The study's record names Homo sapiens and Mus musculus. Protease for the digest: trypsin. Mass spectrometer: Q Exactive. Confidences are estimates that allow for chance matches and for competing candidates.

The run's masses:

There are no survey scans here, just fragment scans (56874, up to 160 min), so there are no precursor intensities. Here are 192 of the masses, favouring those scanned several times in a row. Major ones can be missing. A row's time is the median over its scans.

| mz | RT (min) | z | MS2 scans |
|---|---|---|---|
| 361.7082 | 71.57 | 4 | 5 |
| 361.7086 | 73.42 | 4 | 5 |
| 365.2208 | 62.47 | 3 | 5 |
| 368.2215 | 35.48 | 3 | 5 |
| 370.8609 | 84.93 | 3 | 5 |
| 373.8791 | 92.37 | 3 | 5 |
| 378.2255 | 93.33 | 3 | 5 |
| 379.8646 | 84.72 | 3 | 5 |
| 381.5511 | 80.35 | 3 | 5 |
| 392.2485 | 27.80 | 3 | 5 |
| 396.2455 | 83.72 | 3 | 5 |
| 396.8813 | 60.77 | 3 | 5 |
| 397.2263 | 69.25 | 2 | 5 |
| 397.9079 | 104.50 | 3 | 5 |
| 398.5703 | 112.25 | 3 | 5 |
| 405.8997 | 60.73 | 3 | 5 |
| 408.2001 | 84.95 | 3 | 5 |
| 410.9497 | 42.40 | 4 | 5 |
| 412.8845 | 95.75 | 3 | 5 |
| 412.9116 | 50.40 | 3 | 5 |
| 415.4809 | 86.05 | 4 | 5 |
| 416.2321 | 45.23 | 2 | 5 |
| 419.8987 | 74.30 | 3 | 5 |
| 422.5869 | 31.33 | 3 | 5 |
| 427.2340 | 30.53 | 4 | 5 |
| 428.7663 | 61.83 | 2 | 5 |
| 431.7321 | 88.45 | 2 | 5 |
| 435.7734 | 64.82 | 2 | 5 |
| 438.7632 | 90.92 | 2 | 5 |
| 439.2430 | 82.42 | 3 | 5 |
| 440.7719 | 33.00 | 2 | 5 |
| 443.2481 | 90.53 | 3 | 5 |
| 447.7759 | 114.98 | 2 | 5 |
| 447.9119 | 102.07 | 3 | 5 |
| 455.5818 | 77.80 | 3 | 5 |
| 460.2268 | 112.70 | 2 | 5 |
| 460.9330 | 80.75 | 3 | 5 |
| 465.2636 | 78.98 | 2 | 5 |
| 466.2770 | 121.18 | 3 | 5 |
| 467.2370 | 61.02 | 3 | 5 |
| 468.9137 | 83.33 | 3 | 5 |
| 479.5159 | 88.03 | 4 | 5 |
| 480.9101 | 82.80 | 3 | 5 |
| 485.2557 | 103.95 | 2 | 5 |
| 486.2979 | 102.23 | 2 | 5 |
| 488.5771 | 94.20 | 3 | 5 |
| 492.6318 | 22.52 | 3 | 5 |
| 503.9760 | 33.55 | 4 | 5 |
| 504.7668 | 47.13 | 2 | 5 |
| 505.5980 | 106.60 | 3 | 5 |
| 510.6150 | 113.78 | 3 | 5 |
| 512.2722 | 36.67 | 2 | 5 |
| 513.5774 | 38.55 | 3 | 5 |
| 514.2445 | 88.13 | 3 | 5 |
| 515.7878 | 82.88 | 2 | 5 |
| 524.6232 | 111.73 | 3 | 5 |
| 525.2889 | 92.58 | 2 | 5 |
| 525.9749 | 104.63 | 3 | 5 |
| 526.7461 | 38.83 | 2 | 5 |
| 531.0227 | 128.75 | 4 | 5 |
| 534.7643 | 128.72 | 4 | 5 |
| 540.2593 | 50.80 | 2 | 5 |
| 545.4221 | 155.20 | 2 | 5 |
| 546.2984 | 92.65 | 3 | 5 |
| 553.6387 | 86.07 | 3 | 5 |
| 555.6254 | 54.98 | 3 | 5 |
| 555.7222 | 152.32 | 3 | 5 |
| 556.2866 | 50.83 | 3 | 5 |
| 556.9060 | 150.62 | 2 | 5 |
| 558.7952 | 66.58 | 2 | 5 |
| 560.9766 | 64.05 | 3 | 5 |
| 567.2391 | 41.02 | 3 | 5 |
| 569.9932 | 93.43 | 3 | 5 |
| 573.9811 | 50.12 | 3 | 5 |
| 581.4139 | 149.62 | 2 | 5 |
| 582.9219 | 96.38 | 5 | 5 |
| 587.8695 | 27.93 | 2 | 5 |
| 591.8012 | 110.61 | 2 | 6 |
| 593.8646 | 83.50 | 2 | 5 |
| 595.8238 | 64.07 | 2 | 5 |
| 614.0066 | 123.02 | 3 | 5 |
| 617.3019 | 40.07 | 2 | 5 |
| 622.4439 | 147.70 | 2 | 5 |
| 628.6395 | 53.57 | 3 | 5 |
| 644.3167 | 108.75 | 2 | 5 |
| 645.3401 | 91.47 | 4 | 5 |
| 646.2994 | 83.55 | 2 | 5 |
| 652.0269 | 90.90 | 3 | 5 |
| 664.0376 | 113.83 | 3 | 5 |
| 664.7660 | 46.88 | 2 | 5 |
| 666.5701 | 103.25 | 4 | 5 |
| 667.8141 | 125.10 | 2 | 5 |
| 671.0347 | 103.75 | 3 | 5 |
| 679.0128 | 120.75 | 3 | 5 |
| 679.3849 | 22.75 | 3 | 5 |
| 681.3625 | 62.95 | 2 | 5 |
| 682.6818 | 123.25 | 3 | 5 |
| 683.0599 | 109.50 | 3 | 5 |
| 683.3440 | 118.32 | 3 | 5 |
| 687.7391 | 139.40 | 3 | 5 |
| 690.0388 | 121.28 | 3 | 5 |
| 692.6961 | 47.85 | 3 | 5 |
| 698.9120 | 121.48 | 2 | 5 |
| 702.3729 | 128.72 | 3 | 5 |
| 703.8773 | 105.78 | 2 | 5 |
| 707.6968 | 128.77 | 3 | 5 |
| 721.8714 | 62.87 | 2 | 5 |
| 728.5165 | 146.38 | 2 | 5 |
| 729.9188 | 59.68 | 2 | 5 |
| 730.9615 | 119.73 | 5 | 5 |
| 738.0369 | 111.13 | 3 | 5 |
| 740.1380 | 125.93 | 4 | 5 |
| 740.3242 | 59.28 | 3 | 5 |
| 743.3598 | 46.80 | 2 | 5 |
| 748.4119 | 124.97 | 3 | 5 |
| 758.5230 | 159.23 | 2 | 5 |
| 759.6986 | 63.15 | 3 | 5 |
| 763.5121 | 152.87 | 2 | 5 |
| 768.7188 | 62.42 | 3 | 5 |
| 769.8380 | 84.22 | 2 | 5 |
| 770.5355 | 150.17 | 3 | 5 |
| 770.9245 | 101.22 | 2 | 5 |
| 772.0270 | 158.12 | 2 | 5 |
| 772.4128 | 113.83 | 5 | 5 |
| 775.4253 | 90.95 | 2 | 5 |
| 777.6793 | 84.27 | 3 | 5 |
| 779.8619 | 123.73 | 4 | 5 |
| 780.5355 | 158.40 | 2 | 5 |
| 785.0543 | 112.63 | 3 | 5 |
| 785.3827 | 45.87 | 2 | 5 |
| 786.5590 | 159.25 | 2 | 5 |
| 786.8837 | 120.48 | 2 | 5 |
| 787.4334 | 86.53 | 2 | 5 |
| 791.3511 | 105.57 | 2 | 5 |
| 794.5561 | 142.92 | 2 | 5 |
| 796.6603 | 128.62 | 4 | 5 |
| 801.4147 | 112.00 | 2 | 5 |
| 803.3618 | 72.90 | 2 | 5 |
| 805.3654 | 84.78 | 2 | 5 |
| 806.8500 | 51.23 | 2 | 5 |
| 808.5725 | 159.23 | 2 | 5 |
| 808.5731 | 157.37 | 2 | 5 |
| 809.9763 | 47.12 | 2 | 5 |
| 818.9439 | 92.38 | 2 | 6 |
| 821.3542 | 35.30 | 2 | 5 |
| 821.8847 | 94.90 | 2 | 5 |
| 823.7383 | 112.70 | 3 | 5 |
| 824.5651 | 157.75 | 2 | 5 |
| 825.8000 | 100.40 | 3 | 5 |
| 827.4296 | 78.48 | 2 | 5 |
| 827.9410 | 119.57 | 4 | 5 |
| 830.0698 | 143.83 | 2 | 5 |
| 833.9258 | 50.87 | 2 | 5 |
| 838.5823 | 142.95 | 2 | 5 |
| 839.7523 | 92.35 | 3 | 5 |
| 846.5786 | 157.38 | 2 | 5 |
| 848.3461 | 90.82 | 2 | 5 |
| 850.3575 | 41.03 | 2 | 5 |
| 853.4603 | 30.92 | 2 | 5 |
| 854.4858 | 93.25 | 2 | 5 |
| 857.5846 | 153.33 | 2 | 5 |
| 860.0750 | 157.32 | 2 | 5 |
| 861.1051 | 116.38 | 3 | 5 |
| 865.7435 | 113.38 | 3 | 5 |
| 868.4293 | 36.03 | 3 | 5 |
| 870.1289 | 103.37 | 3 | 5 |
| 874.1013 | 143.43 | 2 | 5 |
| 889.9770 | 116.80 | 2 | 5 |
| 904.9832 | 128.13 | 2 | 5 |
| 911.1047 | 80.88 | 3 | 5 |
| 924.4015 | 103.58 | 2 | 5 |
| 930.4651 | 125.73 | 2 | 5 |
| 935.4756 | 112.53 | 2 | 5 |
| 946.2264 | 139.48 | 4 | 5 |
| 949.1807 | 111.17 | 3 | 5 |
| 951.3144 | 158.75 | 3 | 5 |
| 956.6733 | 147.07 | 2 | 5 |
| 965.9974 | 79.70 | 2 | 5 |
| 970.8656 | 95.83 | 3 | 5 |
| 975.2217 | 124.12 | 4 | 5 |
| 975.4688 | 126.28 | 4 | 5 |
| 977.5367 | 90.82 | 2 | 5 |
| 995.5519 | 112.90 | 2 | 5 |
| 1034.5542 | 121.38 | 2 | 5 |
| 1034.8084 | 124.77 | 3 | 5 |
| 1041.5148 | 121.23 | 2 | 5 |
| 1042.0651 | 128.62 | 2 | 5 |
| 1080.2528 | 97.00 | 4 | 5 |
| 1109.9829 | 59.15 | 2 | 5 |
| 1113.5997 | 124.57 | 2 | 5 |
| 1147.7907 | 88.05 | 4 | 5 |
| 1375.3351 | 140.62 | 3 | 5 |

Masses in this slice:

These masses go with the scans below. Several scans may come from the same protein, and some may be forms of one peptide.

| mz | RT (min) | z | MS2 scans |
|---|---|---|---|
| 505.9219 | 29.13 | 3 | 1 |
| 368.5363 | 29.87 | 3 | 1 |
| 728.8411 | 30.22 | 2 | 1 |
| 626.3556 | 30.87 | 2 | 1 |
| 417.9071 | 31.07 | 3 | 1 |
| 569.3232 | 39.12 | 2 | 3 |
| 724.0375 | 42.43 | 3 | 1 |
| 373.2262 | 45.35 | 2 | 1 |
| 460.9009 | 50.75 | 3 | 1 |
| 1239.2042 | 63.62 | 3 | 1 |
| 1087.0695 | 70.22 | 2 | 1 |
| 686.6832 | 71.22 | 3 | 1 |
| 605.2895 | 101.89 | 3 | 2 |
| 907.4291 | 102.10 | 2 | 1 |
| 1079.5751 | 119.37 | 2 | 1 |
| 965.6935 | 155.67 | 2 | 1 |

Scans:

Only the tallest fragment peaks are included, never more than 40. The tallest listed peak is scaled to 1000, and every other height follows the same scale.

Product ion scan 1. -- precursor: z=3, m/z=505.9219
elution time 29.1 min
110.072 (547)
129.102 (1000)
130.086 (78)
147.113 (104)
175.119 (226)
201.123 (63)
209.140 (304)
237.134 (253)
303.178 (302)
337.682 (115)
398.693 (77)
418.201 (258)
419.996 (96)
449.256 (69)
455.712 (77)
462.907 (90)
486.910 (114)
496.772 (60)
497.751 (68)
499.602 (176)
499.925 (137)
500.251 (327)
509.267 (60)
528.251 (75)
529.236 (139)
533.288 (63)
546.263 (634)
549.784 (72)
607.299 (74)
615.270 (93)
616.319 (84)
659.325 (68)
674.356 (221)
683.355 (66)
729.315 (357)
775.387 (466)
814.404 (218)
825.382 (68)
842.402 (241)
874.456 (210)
Top candidate: EREEANLKQDAGR (very strong)
Protein: Membrane-associated guanylate kinase, WW and PDZ domain-containing protein 1 (MAGI1, Q96QZ7)
Peak identities:
110.072 (547) ?
129.102 (1000) ?
130.086 (78) ?
147.113 (104) ?
175.119 (226) y1
201.123 (63) ?
209.140 (304) ?
237.134 (253) ?
303.178 (302) y3
337.682 (115) y6 2+
398.693 (77) ?
418.201 (258) y4
419.996 (96) ?
449.256 (69) ?
455.712 (77) ?
462.907 (90) y12 3+
486.910 (114) ?
496.772 (60) ?
497.751 (68) ?
499.602 (176) ?
499.925 (137) prec-H2O 3+
500.251 (327) prec-NH3 3+
509.267 (60) ?
528.251 (75) y5-H2O
529.236 (139) y5-NH3
533.288 (63) ?
546.263 (634) y5
549.784 (72) b9 2+
607.299 (74) b10 2+
615.270 (93) b5
616.319 (84) ?
659.325 (68) ?
674.356 (221) y6
683.355 (66) ?
729.315 (357) b6
775.387 (466) ?
814.404 (218) a7
825.382 (68) b7-NH3
842.402 (241) b7
874.456 (210) ?

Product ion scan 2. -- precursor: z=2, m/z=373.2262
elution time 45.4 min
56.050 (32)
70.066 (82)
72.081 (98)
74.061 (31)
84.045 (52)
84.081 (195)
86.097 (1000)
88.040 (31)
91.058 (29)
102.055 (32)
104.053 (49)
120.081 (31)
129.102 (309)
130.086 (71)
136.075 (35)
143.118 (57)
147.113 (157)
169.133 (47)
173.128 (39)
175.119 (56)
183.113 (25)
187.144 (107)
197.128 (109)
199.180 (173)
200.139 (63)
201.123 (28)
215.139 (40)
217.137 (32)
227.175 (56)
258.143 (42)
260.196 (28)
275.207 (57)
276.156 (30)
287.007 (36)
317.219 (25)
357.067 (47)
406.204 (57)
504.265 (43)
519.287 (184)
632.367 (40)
Top candidate: IISDGLK (very strong)
Protein: DNA-directed RNA polymerase II subunit RPB2 (POLR2B, P30876) (or a close relative)
Peak identities:
56.050 (32) ?
70.066 (82) ?
72.081 (98) ?
74.061 (31) ?
84.045 (52) ?
84.081 (195) immonium K-NH3
86.097 (1000) immonium L/I
88.040 (31) immonium D
91.058 (29) ?
102.055 (32) ?
104.053 (49) ?
120.081 (31) ?
129.102 (309) y1-H2O
130.086 (71) y1-NH3
136.075 (35) ?
143.118 (57) ?
147.113 (157) y1
169.133 (47) ?
173.128 (39) internal IS-CO
175.119 (56) ?
183.113 (25) internal IS-H2O
187.144 (107) ?
197.128 (109) ?
199.180 (173) a2
200.139 (63) ?
201.123 (28) internal IS
215.139 (40) ?
217.137 (32) ?
227.175 (56) b2
258.143 (42) ?
260.196 (28) y2
275.207 (57) ?
276.156 (30) ?
287.007 (36) ?
317.219 (25) y3
357.067 (47) ?
406.204 (57) ?
504.265 (43) ?
519.287 (184) ?
632.367 (40) y6

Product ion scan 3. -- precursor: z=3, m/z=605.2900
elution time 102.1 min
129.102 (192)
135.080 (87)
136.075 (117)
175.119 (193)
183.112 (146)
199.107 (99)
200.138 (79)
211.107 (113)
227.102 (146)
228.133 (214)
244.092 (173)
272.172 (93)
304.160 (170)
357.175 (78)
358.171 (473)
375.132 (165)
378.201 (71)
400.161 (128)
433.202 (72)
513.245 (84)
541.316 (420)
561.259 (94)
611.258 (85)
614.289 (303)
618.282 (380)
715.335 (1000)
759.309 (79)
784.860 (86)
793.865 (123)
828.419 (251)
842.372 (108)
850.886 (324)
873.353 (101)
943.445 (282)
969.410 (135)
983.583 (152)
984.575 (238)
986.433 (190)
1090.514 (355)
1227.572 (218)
Top candidate: INEMVHFDLPGQEER (very strong)
Protein: ATPase family AAA domain-containing protein 3A (ATAD3A, Q9NVI7)
Peak identities:
129.102 (192) ?
135.080 (87) ?
136.075 (117) ?
175.119 (193) y1
183.112 (146) ?
199.107 (99) ?
200.138 (79) a2
211.107 (113) b2-NH3
227.102 (146) ?
228.133 (214) b2
244.092 (173) internal NE
272.172 (93) ?
304.160 (170) y2
357.175 (78) b3
358.171 (473) y6 2+
375.132 (165) internal NEM
378.201 (71) ?
400.161 (128) internal HFD
433.202 (72) y3
513.245 (84) internal HFDL
541.316 (420) ?
561.259 (94) y4
611.258 (85) ?
614.289 (303) y10 2+
618.282 (380) y5
715.335 (1000) y6
759.309 (79) ?
784.860 (86) y13-H2O 2+
793.865 (123) y13 2+
828.419 (251) y7
842.372 (108) y14-NH3 2+
850.886 (324) y14 2+
873.353 (101) ?
943.445 (282) y8
969.410 (135) b8-NH3
983.583 (152) ?
984.575 (238) ?
986.433 (190) b8
1090.514 (355) y9
1227.572 (218) y10

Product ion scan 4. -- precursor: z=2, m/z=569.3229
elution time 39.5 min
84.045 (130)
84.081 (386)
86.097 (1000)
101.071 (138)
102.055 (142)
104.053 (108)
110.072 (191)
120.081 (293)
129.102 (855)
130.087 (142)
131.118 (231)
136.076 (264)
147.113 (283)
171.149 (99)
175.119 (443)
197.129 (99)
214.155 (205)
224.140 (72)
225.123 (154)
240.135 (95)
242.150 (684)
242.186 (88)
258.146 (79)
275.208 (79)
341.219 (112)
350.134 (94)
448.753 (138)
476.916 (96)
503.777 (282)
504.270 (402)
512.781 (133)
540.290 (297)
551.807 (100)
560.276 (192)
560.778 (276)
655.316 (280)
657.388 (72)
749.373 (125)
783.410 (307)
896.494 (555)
Top candidate: IQLKDHIDR (very strong)
Protein: Misshapen-like kinase 1 (MINK1, Q8N4C8) (or a close relative)
Peak identities:
84.045 (130) immonium Q-NH3
84.081 (386) immonium K-NH3
86.097 (1000) immonium L/I
101.071 (138) immonium Q
102.055 (142) ?
104.053 (108) ?
110.072 (191) immonium H
120.081 (293) ?
129.102 (855) ?
130.087 (142) ?
131.118 (231) ?
136.076 (264) ?
147.113 (283) ?
171.149 (99) ?
175.119 (443) y1
197.129 (99) ?
214.155 (205) a2
224.140 (72) b2-H2O
225.123 (154) b2-NH3
240.135 (95) ?
242.150 (684) b2
242.186 (88) internal LK
258.146 (79) ?
275.208 (79) ?
341.219 (112) ?
350.134 (94) ?
448.753 (138) y7 2+
476.916 (96) ?
503.777 (282) y8-H2O 2+
504.270 (402) y8-NH3 2+
512.781 (133) y8 2+
540.290 (297) y4
551.807 (100) ?
560.276 (192) ?
560.778 (276) ?
655.316 (280) y5
657.388 (72) ?
749.373 (125) ?
783.410 (307) y6
896.494 (555) y7

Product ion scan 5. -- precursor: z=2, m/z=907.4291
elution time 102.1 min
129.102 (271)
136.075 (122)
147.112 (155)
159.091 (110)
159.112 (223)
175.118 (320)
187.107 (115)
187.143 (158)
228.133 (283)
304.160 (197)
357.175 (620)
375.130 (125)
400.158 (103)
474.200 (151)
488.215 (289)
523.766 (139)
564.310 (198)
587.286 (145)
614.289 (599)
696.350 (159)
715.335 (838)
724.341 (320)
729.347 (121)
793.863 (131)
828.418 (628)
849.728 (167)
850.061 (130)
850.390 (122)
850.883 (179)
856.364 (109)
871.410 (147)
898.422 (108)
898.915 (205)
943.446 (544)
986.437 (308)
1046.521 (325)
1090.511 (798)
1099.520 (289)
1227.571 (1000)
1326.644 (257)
Same neutral mass as scan 3, at another charge and at about the same time. Shared peaks include that scan's y6, y7, y8, y9, y10, y10 2+, y13 2+ and y14 2+.
Top candidate: INEMVHFDLPGQEER (very strong)
Protein: ATPase family AAA domain-containing protein 3A (ATAD3A, Q9NVI7)
Peak identities:
129.102 (271) ?
136.075 (122) ?
147.112 (155) ?
159.091 (110) ?
159.112 (223) ?
175.118 (320) y1
187.107 (115) ?
187.143 (158) ?
228.133 (283) b2
304.160 (197) y2
357.175 (620) b3
375.130 (125) internal NEM
400.158 (103) internal HFD
474.200 (151) internal NEMV
488.215 (289) b4
523.766 (139) ?
564.310 (198) ?
587.286 (145) b5
614.289 (599) y10 2+
696.350 (159) a6
715.335 (838) y6
724.341 (320) b6
729.347 (121) y12 2+
793.863 (131) y13 2+
828.418 (628) y7
849.728 (167) ?
850.061 (130) ?
850.390 (122) ?
850.883 (179) y14 2+
856.364 (109) ?
871.410 (147) b7
898.422 (108) prec-H2O 2+
898.915 (205) prec-NH3 2+
943.446 (544) y8
986.437 (308) b8
1046.521 (325) ?
1090.511 (798) y9
1099.520 (289) b9
1227.571 (1000) y10
1326.644 (257) y11

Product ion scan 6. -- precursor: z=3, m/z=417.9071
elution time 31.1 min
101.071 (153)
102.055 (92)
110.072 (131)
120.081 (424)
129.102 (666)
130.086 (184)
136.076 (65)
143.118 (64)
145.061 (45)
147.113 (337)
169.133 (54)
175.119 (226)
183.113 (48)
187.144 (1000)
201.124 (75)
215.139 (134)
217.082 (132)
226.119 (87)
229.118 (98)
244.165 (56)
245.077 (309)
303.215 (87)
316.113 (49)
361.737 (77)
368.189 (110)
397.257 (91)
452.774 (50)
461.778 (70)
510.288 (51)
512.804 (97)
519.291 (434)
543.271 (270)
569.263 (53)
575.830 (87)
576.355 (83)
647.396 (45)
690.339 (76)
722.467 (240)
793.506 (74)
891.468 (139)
Top candidate: TLDEAPRPPKK (very strong)
Protein: Misshapen-like kinase 1 (MINK1, Q8N4C8)
Peak identities:
101.071 (153) ?
102.055 (92) immonium E
110.072 (131) ?
120.081 (424) ?
129.102 (666) y1-H2O
130.086 (184) y1-NH3
136.076 (65) ?
143.118 (64) ?
145.061 (45) ?
147.113 (337) y1
169.133 (54) ?
175.119 (226) ?
183.113 (48) ?
187.144 (1000) a2
201.124 (75) internal LD-CO
215.139 (134) b2
217.082 (132) internal DE-CO
226.119 (87) ?
229.118 (98) internal LD
244.165 (56) ?
245.077 (309) internal DE
303.215 (87) ?
316.113 (49) internal DEA
361.737 (77) y6 2+
368.189 (110) ?
397.257 (91) y7 2+
452.774 (50) y8-H2O 2+
461.778 (70) y8 2+
510.288 (51) y9-H2O 2+
512.804 (97) ?
519.291 (434) y9 2+
543.271 (270) ?
569.263 (53) ?
575.830 (87) y10 2+
576.355 (83) ?
647.396 (45) ?
690.339 (76) ?
722.467 (240) y6
793.506 (74) y7
891.468 (139) ?

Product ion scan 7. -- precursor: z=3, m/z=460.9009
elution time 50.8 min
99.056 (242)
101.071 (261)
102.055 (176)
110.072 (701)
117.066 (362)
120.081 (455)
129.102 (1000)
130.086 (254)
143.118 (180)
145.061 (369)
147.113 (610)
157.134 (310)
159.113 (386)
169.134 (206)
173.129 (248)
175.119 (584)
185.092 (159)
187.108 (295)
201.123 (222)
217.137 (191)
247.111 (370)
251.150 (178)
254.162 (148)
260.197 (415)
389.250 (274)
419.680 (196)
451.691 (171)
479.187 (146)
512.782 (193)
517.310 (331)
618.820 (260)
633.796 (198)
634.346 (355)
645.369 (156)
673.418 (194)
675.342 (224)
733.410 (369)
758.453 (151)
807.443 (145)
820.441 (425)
Top candidate: GSPDHELQQTIR (very strong)
Protein: Membrane-associated guanylate kinase, WW and PDZ domain-containing protein 1 (MAGI1, Q96QZ7)
Peak identities:
99.056 (242) ?
101.071 (261) immonium Q
102.055 (176) immonium E
110.072 (701) immonium H
117.066 (362) a2
120.081 (455) ?
129.102 (1000) ?
130.086 (254) ?
143.118 (180) ?
145.061 (369) b2
147.113 (610) ?
157.134 (310) ?
159.113 (386) ?
169.134 (206) ?
173.129 (248) ?
175.119 (584) y1
185.092 (159) ?
187.108 (295) ?
201.123 (222) ?
217.137 (191) ?
247.111 (370) ?
251.150 (178) ?
254.162 (148) ?
260.197 (415) ?
389.250 (274) y3
419.680 (196) ?
451.691 (171) ?
479.187 (146) internal PDHE
512.782 (193) y8 2+
517.310 (331) y4
618.820 (260) y10 2+
633.796 (198) ?
634.346 (355) ?
645.369 (156) y5
673.418 (194) ?
675.342 (224) ?
733.410 (369) ?
758.453 (151) y6
807.443 (145) ?
820.441 (425) ?

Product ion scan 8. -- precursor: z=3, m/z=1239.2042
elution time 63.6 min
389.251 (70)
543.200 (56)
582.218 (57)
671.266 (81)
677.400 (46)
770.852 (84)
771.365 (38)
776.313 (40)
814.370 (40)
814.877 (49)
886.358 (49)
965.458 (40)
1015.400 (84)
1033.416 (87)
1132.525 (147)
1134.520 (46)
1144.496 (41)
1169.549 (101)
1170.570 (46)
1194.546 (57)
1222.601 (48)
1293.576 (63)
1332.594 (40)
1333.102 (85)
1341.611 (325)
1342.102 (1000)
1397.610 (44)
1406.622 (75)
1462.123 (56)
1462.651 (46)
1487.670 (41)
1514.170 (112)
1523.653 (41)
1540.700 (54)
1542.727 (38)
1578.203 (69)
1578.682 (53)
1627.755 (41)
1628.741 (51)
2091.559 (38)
Top candidate: EASDGTGASQEPPTTDSQEAQ[Deamidated]SPGHSSAGQEGEDTLR (weak); alternatively EASDGTGASQEPPTTDSQ[Deamidated]EAQSPGHSSAGQEGEDTLR (very weak)
Positional isomers that this scan does not fully resolve.
Protein: Torsin-1A-interacting protein 2 (TOR1AIP2, Q8NFQ8)
Peak identities, assuming the first:
389.251 (70) y3
543.200 (56) ?
582.218 (57) ?
671.266 (81) b8-H2O
677.400 (46) ?
770.852 (84) y15 2+
771.365 (38) ?
776.313 (40) b9
814.370 (40) y16 2+
814.877 (49) y16 2+ 13C
886.358 (49) b10-H2O
965.458 (40) ?
1015.400 (84) b11-H2O
1033.416 (87) b11
1132.525 (147) ?
1134.520 (46) ?
1144.496 (41) ?
1169.549 (101) ?
1170.570 (46) ?
1194.546 (57) ?
1222.601 (48) ?
1293.576 (63) y25 2+
1332.594 (40) ?
1333.102 (85) y26-H2O 2+
1341.611 (325) ?
1342.102 (1000) y26 2+
1397.610 (44) y27-H2O 2+
1406.622 (75) y27 2+
1462.123 (56) y28-NH3 2+
1462.651 (46) ?
1487.670 (41) ?
1514.170 (112) y29 2+
1523.653 (41) ?
1540.700 (54) y15
1542.727 (38) ?
1578.203 (69) y31 2+
1578.682 (53) ?
1627.755 (41) y16
1628.741 (51) y32 2+
2091.559 (38) ?

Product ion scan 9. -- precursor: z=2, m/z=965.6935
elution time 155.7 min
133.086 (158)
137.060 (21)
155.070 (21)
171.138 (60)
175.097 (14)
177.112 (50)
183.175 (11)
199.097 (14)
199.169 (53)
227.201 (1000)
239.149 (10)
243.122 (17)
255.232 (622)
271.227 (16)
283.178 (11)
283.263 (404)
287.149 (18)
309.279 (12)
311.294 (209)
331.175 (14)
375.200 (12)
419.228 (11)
Top candidate: none found

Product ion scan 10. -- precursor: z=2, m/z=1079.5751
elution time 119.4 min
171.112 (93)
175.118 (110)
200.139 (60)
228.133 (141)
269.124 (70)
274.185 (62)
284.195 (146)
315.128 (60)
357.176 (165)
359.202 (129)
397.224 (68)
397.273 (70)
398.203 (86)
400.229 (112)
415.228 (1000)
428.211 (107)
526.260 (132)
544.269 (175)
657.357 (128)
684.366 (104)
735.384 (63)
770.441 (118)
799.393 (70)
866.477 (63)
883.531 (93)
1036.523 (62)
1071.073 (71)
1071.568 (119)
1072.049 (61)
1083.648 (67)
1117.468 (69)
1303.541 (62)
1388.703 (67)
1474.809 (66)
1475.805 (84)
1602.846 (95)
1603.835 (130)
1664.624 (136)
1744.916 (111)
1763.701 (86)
Top candidate: LNEAKQDFETVLLLEPGNK (strong); alternatively INEAKQDFETVLLLEPGNK (very weak)
These differ only by I and L, which have the same mass.
Protein: RNA polymerase II-associated protein 3 (RPAP3, Q9H6T3)
Peak identities, assuming the first:
171.112 (93) ?
175.118 (110) ?
200.139 (60) a2
228.133 (141) b2
269.124 (70) internal PGN
274.185 (62) ?
284.195 (146) ?
315.128 (60) internal NEA
357.176 (165) b3
359.202 (129) ?
397.224 (68) ?
397.273 (70) ?
398.203 (86) y4-NH3
400.229 (112) ?
415.228 (1000) y4
428.211 (107) b4
526.260 (132) y5-H2O
544.269 (175) y5
657.357 (128) y6
684.366 (104) b6
735.384 (63) ?
770.441 (118) y7
799.393 (70) b7
866.477 (63) ?
883.531 (93) y8
1036.523 (62) ?
1071.073 (71) ?
1071.568 (119) ?
1072.049 (61) ?
1083.648 (67) y10
1117.468 (69) ?
1303.541 (62) ?
1388.703 (67) b12
1474.809 (66) ?
1475.805 (84) ?
1602.846 (95) y14
1603.835 (130) ?
1664.624 (136) ?
1744.916 (111) ?
1763.701 (86) ?

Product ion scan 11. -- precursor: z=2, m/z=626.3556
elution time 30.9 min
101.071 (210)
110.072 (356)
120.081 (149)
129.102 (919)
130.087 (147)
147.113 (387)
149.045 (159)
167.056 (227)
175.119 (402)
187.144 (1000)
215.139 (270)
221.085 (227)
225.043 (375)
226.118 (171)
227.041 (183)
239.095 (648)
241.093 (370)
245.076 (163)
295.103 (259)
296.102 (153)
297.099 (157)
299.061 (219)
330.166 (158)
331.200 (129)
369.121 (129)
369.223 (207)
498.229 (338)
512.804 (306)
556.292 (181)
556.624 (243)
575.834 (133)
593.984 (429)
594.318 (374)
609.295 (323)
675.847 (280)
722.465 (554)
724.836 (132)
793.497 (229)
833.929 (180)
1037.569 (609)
The same neutral mass as scan 6, in a different charge state and at about the same time. The peaks in common include scan 6's b2, y1, y6, y7 and y10 2+.
Top candidate: TLDEAPRPPKK (very strong)
Protein: Misshapen-like kinase 1 (MINK1, Q8N4C8)
Peak identities:
101.071 (210) ?
110.072 (356) ?
120.081 (149) ?
129.102 (919) y1-H2O
130.087 (147) y1-NH3
147.113 (387) y1
149.045 (159) ?
167.056 (227) ?
175.119 (402) ?
187.144 (1000) a2
215.139 (270) b2
221.085 (227) ?
225.043 (375) ?
226.118 (171) ?
227.041 (183) ?
239.095 (648) ?
241.093 (370) ?
245.076 (163) ?
295.103 (259) ?
296.102 (153) ?
297.099 (157) ?
299.061 (219) ?
330.166 (158) b3
331.200 (129) ?
369.121 (129) ?
369.223 (207) ?
498.229 (338) ?
512.804 (306) ?
556.292 (181) ?
556.624 (243) ?
575.834 (133) y10 2+
593.984 (429) ?
594.318 (374) ?
609.295 (323) b6-H2O
675.847 (280) ?
722.465 (554) y6
724.836 (132) ?
793.497 (229) y7
833.929 (180) ?
1037.569 (609) y9

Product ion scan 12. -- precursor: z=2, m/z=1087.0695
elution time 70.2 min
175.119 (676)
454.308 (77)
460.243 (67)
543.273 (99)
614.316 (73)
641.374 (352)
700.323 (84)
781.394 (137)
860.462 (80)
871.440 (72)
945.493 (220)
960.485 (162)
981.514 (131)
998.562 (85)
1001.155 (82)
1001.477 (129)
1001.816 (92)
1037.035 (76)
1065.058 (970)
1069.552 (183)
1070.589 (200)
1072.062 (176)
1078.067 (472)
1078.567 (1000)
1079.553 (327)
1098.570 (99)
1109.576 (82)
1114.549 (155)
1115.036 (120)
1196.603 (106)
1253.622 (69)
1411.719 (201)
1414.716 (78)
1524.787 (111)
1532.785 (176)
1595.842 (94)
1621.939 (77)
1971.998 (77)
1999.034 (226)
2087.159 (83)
Top candidate: TSSIATALNTSGAGGSRPAQAVR (weak)
Protein: Misshapen-like kinase 1 (MINK1, Q8N4C8), if the peptide is right
Peak identities:
175.119 (676) y1
454.308 (77) ?
460.243 (67) b5
543.273 (99) b6-H2O
614.316 (73) b7-H2O
641.374 (352) y6
700.323 (84) ?
781.394 (137) ?
860.462 (80) ?
871.440 (72) ?
945.493 (220) ?
960.485 (162) b10
981.514 (131) y10-NH3
998.562 (85) y10
1001.155 (82) ?
1001.477 (129) ?
1001.816 (92) ?
1037.035 (76) ?
1065.058 (970) ?
1069.552 (183) ?
1070.589 (200) ?
1072.062 (176) ?
1078.067 (472) prec-H2O 2+
1078.567 (1000) prec-NH3 2+
1079.553 (327) ?
1098.570 (99) ?
1109.576 (82) y12-NH3
1114.549 (155) ?
1115.036 (120) ?
1196.603 (106) y13-NH3
1253.622 (69) ?
1411.719 (201) y15-NH3
1414.716 (78) ?
1524.787 (111) y16-NH3
1532.785 (176) b17
1595.842 (94) y17-NH3
1621.939 (77) ?
1971.998 (77) ?
1999.034 (226) b22
2087.159 (83) ?

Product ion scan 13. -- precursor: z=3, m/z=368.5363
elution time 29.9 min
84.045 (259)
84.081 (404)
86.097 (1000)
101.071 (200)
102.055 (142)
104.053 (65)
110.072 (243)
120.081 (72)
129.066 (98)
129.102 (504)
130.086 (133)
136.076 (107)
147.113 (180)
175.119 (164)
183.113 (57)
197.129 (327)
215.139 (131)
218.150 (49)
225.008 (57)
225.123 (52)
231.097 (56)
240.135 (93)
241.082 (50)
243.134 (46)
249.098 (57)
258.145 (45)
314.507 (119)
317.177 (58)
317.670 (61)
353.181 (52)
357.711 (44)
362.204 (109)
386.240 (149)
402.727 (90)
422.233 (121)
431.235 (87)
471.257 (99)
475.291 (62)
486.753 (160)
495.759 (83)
Top candidate: LEEEKLSQK (very strong)
Protein: Coatomer subunit beta (COPB1, P53618)
Peak identities:
84.045 (259) immonium E-H2O
84.081 (404) immonium K-NH3
86.097 (1000) immonium L/I
101.071 (200) immonium Q
102.055 (142) immonium E
104.053 (65) ?
110.072 (243) ?
120.081 (72) ?
129.066 (98) ?
129.102 (504) y1-H2O
130.086 (133) y1-NH3
136.076 (107) ?
147.113 (180) y1
175.119 (164) ?
183.113 (57) ?
197.129 (327) ?
215.139 (131) a2
218.150 (49) ?
225.008 (57) ?
225.123 (52) b2-H2O
231.097 (56) ?
240.135 (93) ?
241.082 (50) ?
243.134 (46) b2
249.098 (57) ?
258.145 (45) y2-NH3
314.507 (119) ?
317.177 (58) ?
317.670 (61) ?
353.181 (52) ?
357.711 (44) y6-H2O 2+
362.204 (109) y3
386.240 (149) ?
402.727 (90) ?
422.233 (121) y7-H2O 2+
431.235 (87) y7 2+
471.257 (99) ?
475.291 (62) y4
486.753 (160) y8-H2O 2+
495.759 (83) y8 2+

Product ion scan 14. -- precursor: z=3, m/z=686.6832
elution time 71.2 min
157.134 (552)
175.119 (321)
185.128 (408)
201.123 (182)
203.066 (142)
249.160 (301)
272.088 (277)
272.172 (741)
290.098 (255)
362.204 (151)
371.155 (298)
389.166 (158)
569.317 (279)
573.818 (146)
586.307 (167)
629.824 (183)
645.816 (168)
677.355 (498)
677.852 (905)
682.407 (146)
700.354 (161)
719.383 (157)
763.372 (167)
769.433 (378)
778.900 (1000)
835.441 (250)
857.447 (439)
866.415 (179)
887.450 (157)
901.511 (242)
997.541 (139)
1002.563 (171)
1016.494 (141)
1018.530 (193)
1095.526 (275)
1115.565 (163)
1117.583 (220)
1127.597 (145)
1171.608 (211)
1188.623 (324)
Top candidate: SDSVLPASHGHLPQAGSLER (strong)
Protein: Misshapen-like kinase 1 (MINK1, Q8N4C8)
Peak identities:
157.134 (552) ?
175.119 (321) y1
185.128 (408) ?
201.123 (182) ?
203.066 (142) b2
249.160 (301) ?
272.088 (277) b3-H2O
272.172 (741) ?
290.098 (255) b3
362.204 (151) ?
371.155 (298) b4-H2O
389.166 (158) b4
569.317 (279) ?
573.818 (146) ?
586.307 (167) ?
629.824 (183) ?
645.816 (168) ?
677.355 (498) ?
677.852 (905) ?
682.407 (146) ?
700.354 (161) ?
719.383 (157) ?
763.372 (167) ?
769.433 (378) ?
778.900 (1000) y15 2+
835.441 (250) y16 2+
857.447 (439) y8
866.415 (179) ?
887.450 (157) ?
901.511 (242) ?
997.541 (139) ?
1002.563 (171) ?
1016.494 (141) ?
1018.530 (193) ?
1095.526 (275) ?
1115.565 (163) ?
1117.583 (220) ?
1127.597 (145) ?
1171.608 (211) ?
1188.623 (324) ?
Further peaks fit a co-eluting peptide: AIADTGANVVVTGGK, 2+, precursor 686.87. Ions: b2 185.128, y4 362.204, y10 901.511, y11 1002.563, y12 1117.583, y13 1188.623

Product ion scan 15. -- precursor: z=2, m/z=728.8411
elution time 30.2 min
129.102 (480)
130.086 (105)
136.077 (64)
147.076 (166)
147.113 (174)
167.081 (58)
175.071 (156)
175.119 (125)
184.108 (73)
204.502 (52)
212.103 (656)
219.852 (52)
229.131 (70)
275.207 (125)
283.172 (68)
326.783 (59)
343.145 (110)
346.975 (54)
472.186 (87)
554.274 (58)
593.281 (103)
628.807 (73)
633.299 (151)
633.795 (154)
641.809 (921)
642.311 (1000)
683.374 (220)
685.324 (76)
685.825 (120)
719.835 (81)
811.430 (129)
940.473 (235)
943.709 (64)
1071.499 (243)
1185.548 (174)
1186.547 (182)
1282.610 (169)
Top candidate: SSPNMEQGSTYKK (very strong)
Protein: Pleckstrin-2 (PLEK2, Q9NYT0)
Peak identities:
129.102 (480) y1-H2O
130.086 (105) y1-NH3
136.077 (64) immonium Y
147.076 (166) a2
147.113 (174) y1
167.081 (58) ?
175.071 (156) b2
175.119 (125) ?
184.108 (73) internal PN-CO
204.502 (52) ?
212.103 (656) internal PN
219.852 (52) ?
229.131 (70) ?
275.207 (125) y2
283.172 (68) ?
326.783 (59) ?
343.145 (110) internal PNM
346.975 (54) ?
472.186 (87) internal PNME
554.274 (58) ?
593.281 (103) y10 2+
628.807 (73) ?
633.299 (151) y11-NH3 2+
633.795 (154) y11-NH3 2+ 13C
641.809 (921) y11 2+
642.311 (1000) y11 2+ 13C
683.374 (220) y6
685.324 (76) y12 2+
685.825 (120) y12 2+ 13C
719.835 (81) prec-H2O 2+
811.430 (129) y7
940.473 (235) y8
943.709 (64) ?
1071.499 (243) ?
1185.548 (174) y10
1186.547 (182) y10 13C
1282.610 (169) y11

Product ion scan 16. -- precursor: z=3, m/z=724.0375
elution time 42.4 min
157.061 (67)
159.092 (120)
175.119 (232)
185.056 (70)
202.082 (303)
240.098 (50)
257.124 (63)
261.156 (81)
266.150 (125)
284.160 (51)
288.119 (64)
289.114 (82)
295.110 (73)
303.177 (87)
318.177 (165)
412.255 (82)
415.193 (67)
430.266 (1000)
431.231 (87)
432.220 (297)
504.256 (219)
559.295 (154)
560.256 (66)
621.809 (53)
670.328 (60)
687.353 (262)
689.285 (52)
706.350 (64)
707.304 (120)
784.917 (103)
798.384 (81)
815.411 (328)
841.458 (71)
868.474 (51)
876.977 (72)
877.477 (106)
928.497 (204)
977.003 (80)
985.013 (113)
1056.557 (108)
Top candidate: SNSEALKQQQQLQQQQQR (very strong)
Protein: Misshapen-like kinase 1 (MINK1, Q8N4C8)
Peak identities:
157.061 (67) ?
159.092 (120) ?
175.119 (232) y1
185.056 (70) b2-NH3
202.082 (303) b2
240.098 (50) ?
257.124 (63) internal QQ
261.156 (81) ?
266.150 (125) ?
284.160 (51) ?
288.119 (64) internal SEA
289.114 (82) b3
295.110 (73) ?
303.177 (87) y2
318.177 (165) ?
412.255 (82) ?
415.193 (67) ?
430.266 (1000) ?
431.231 (87) ?
432.220 (297) ?
504.256 (219) ?
559.295 (154) y4
560.256 (66) ?
621.809 (53) b11 2+
670.328 (60) y5-NH3
687.353 (262) y5
689.285 (52) ?
706.350 (64) ?
707.304 (120) ?
784.917 (103) y12 2+
798.384 (81) y6-NH3
815.411 (328) y6
841.458 (71) y13 2+
868.474 (51) ?
876.977 (72) y14 2+
877.477 (106) y14 2+ 13C
928.497 (204) y7
977.003 (80) ?
985.013 (113) y16 2+
1056.557 (108) y8

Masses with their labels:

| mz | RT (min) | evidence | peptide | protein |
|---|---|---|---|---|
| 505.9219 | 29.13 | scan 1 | EREEANLKQDAGR | MAGI1 |
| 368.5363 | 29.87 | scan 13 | LEEEKLSQK | COPB1 |
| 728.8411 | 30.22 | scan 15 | SSPNMEQGSTYKK | PLEK2 |
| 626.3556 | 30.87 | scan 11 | TLDEAPRPPKK | MINK1 |
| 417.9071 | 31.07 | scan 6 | TLDEAPRPPKK | MINK1 |
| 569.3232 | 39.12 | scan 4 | IQLKDHIDR | MINK1 (or a close relative) |
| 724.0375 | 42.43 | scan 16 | SNSEALKQQQQLQQQQQR | MINK1 |
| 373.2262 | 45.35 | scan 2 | IISDGLK | POLR2B (or a close relative) |
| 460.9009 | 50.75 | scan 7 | GSPDHELQQTIR | MAGI1 |
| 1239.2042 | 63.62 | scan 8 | EASDGTGASQEPPTTDSQEAQ[Deamidated]SPGHSSAGQEGEDTLR (site uncertain) | TOR1AIP2 |
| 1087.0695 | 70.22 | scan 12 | TSSIATALNTSGAGGSRPAQAVR (uncertain) | MINK1, if the peptide is right |
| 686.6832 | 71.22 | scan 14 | SDSVLPASHGHLPQAGSLER | MINK1 |
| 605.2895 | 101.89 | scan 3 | INEMVHFDLPGQEER | ATAD3A |
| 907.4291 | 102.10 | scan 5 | INEMVHFDLPGQEER | ATAD3A |
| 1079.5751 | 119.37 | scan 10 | LNEAKQDFETVLLLEPGNK | RPAP3 |
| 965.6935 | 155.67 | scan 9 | not assigned | - |

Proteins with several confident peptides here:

- Scans 1 and 7: 2 peptides of Membrane-associated guanylate kinase, WW and PDZ domain-containing protein 1 (MAGI1, Q96QZ7). These scans cover residues 123-134 and 1457-1469 of its 1491 residues.
- Scans 4, 6, 11, 14 and 16: 4 peptides of Misshapen-like kinase 1 (MINK1, Q8N4C8). These scans cover residues 300-308, 364-381, 747-766 and 809-819 of its 1332 residues. 1 of the peptides could also come from a close relative. Scan 12 may belong here too.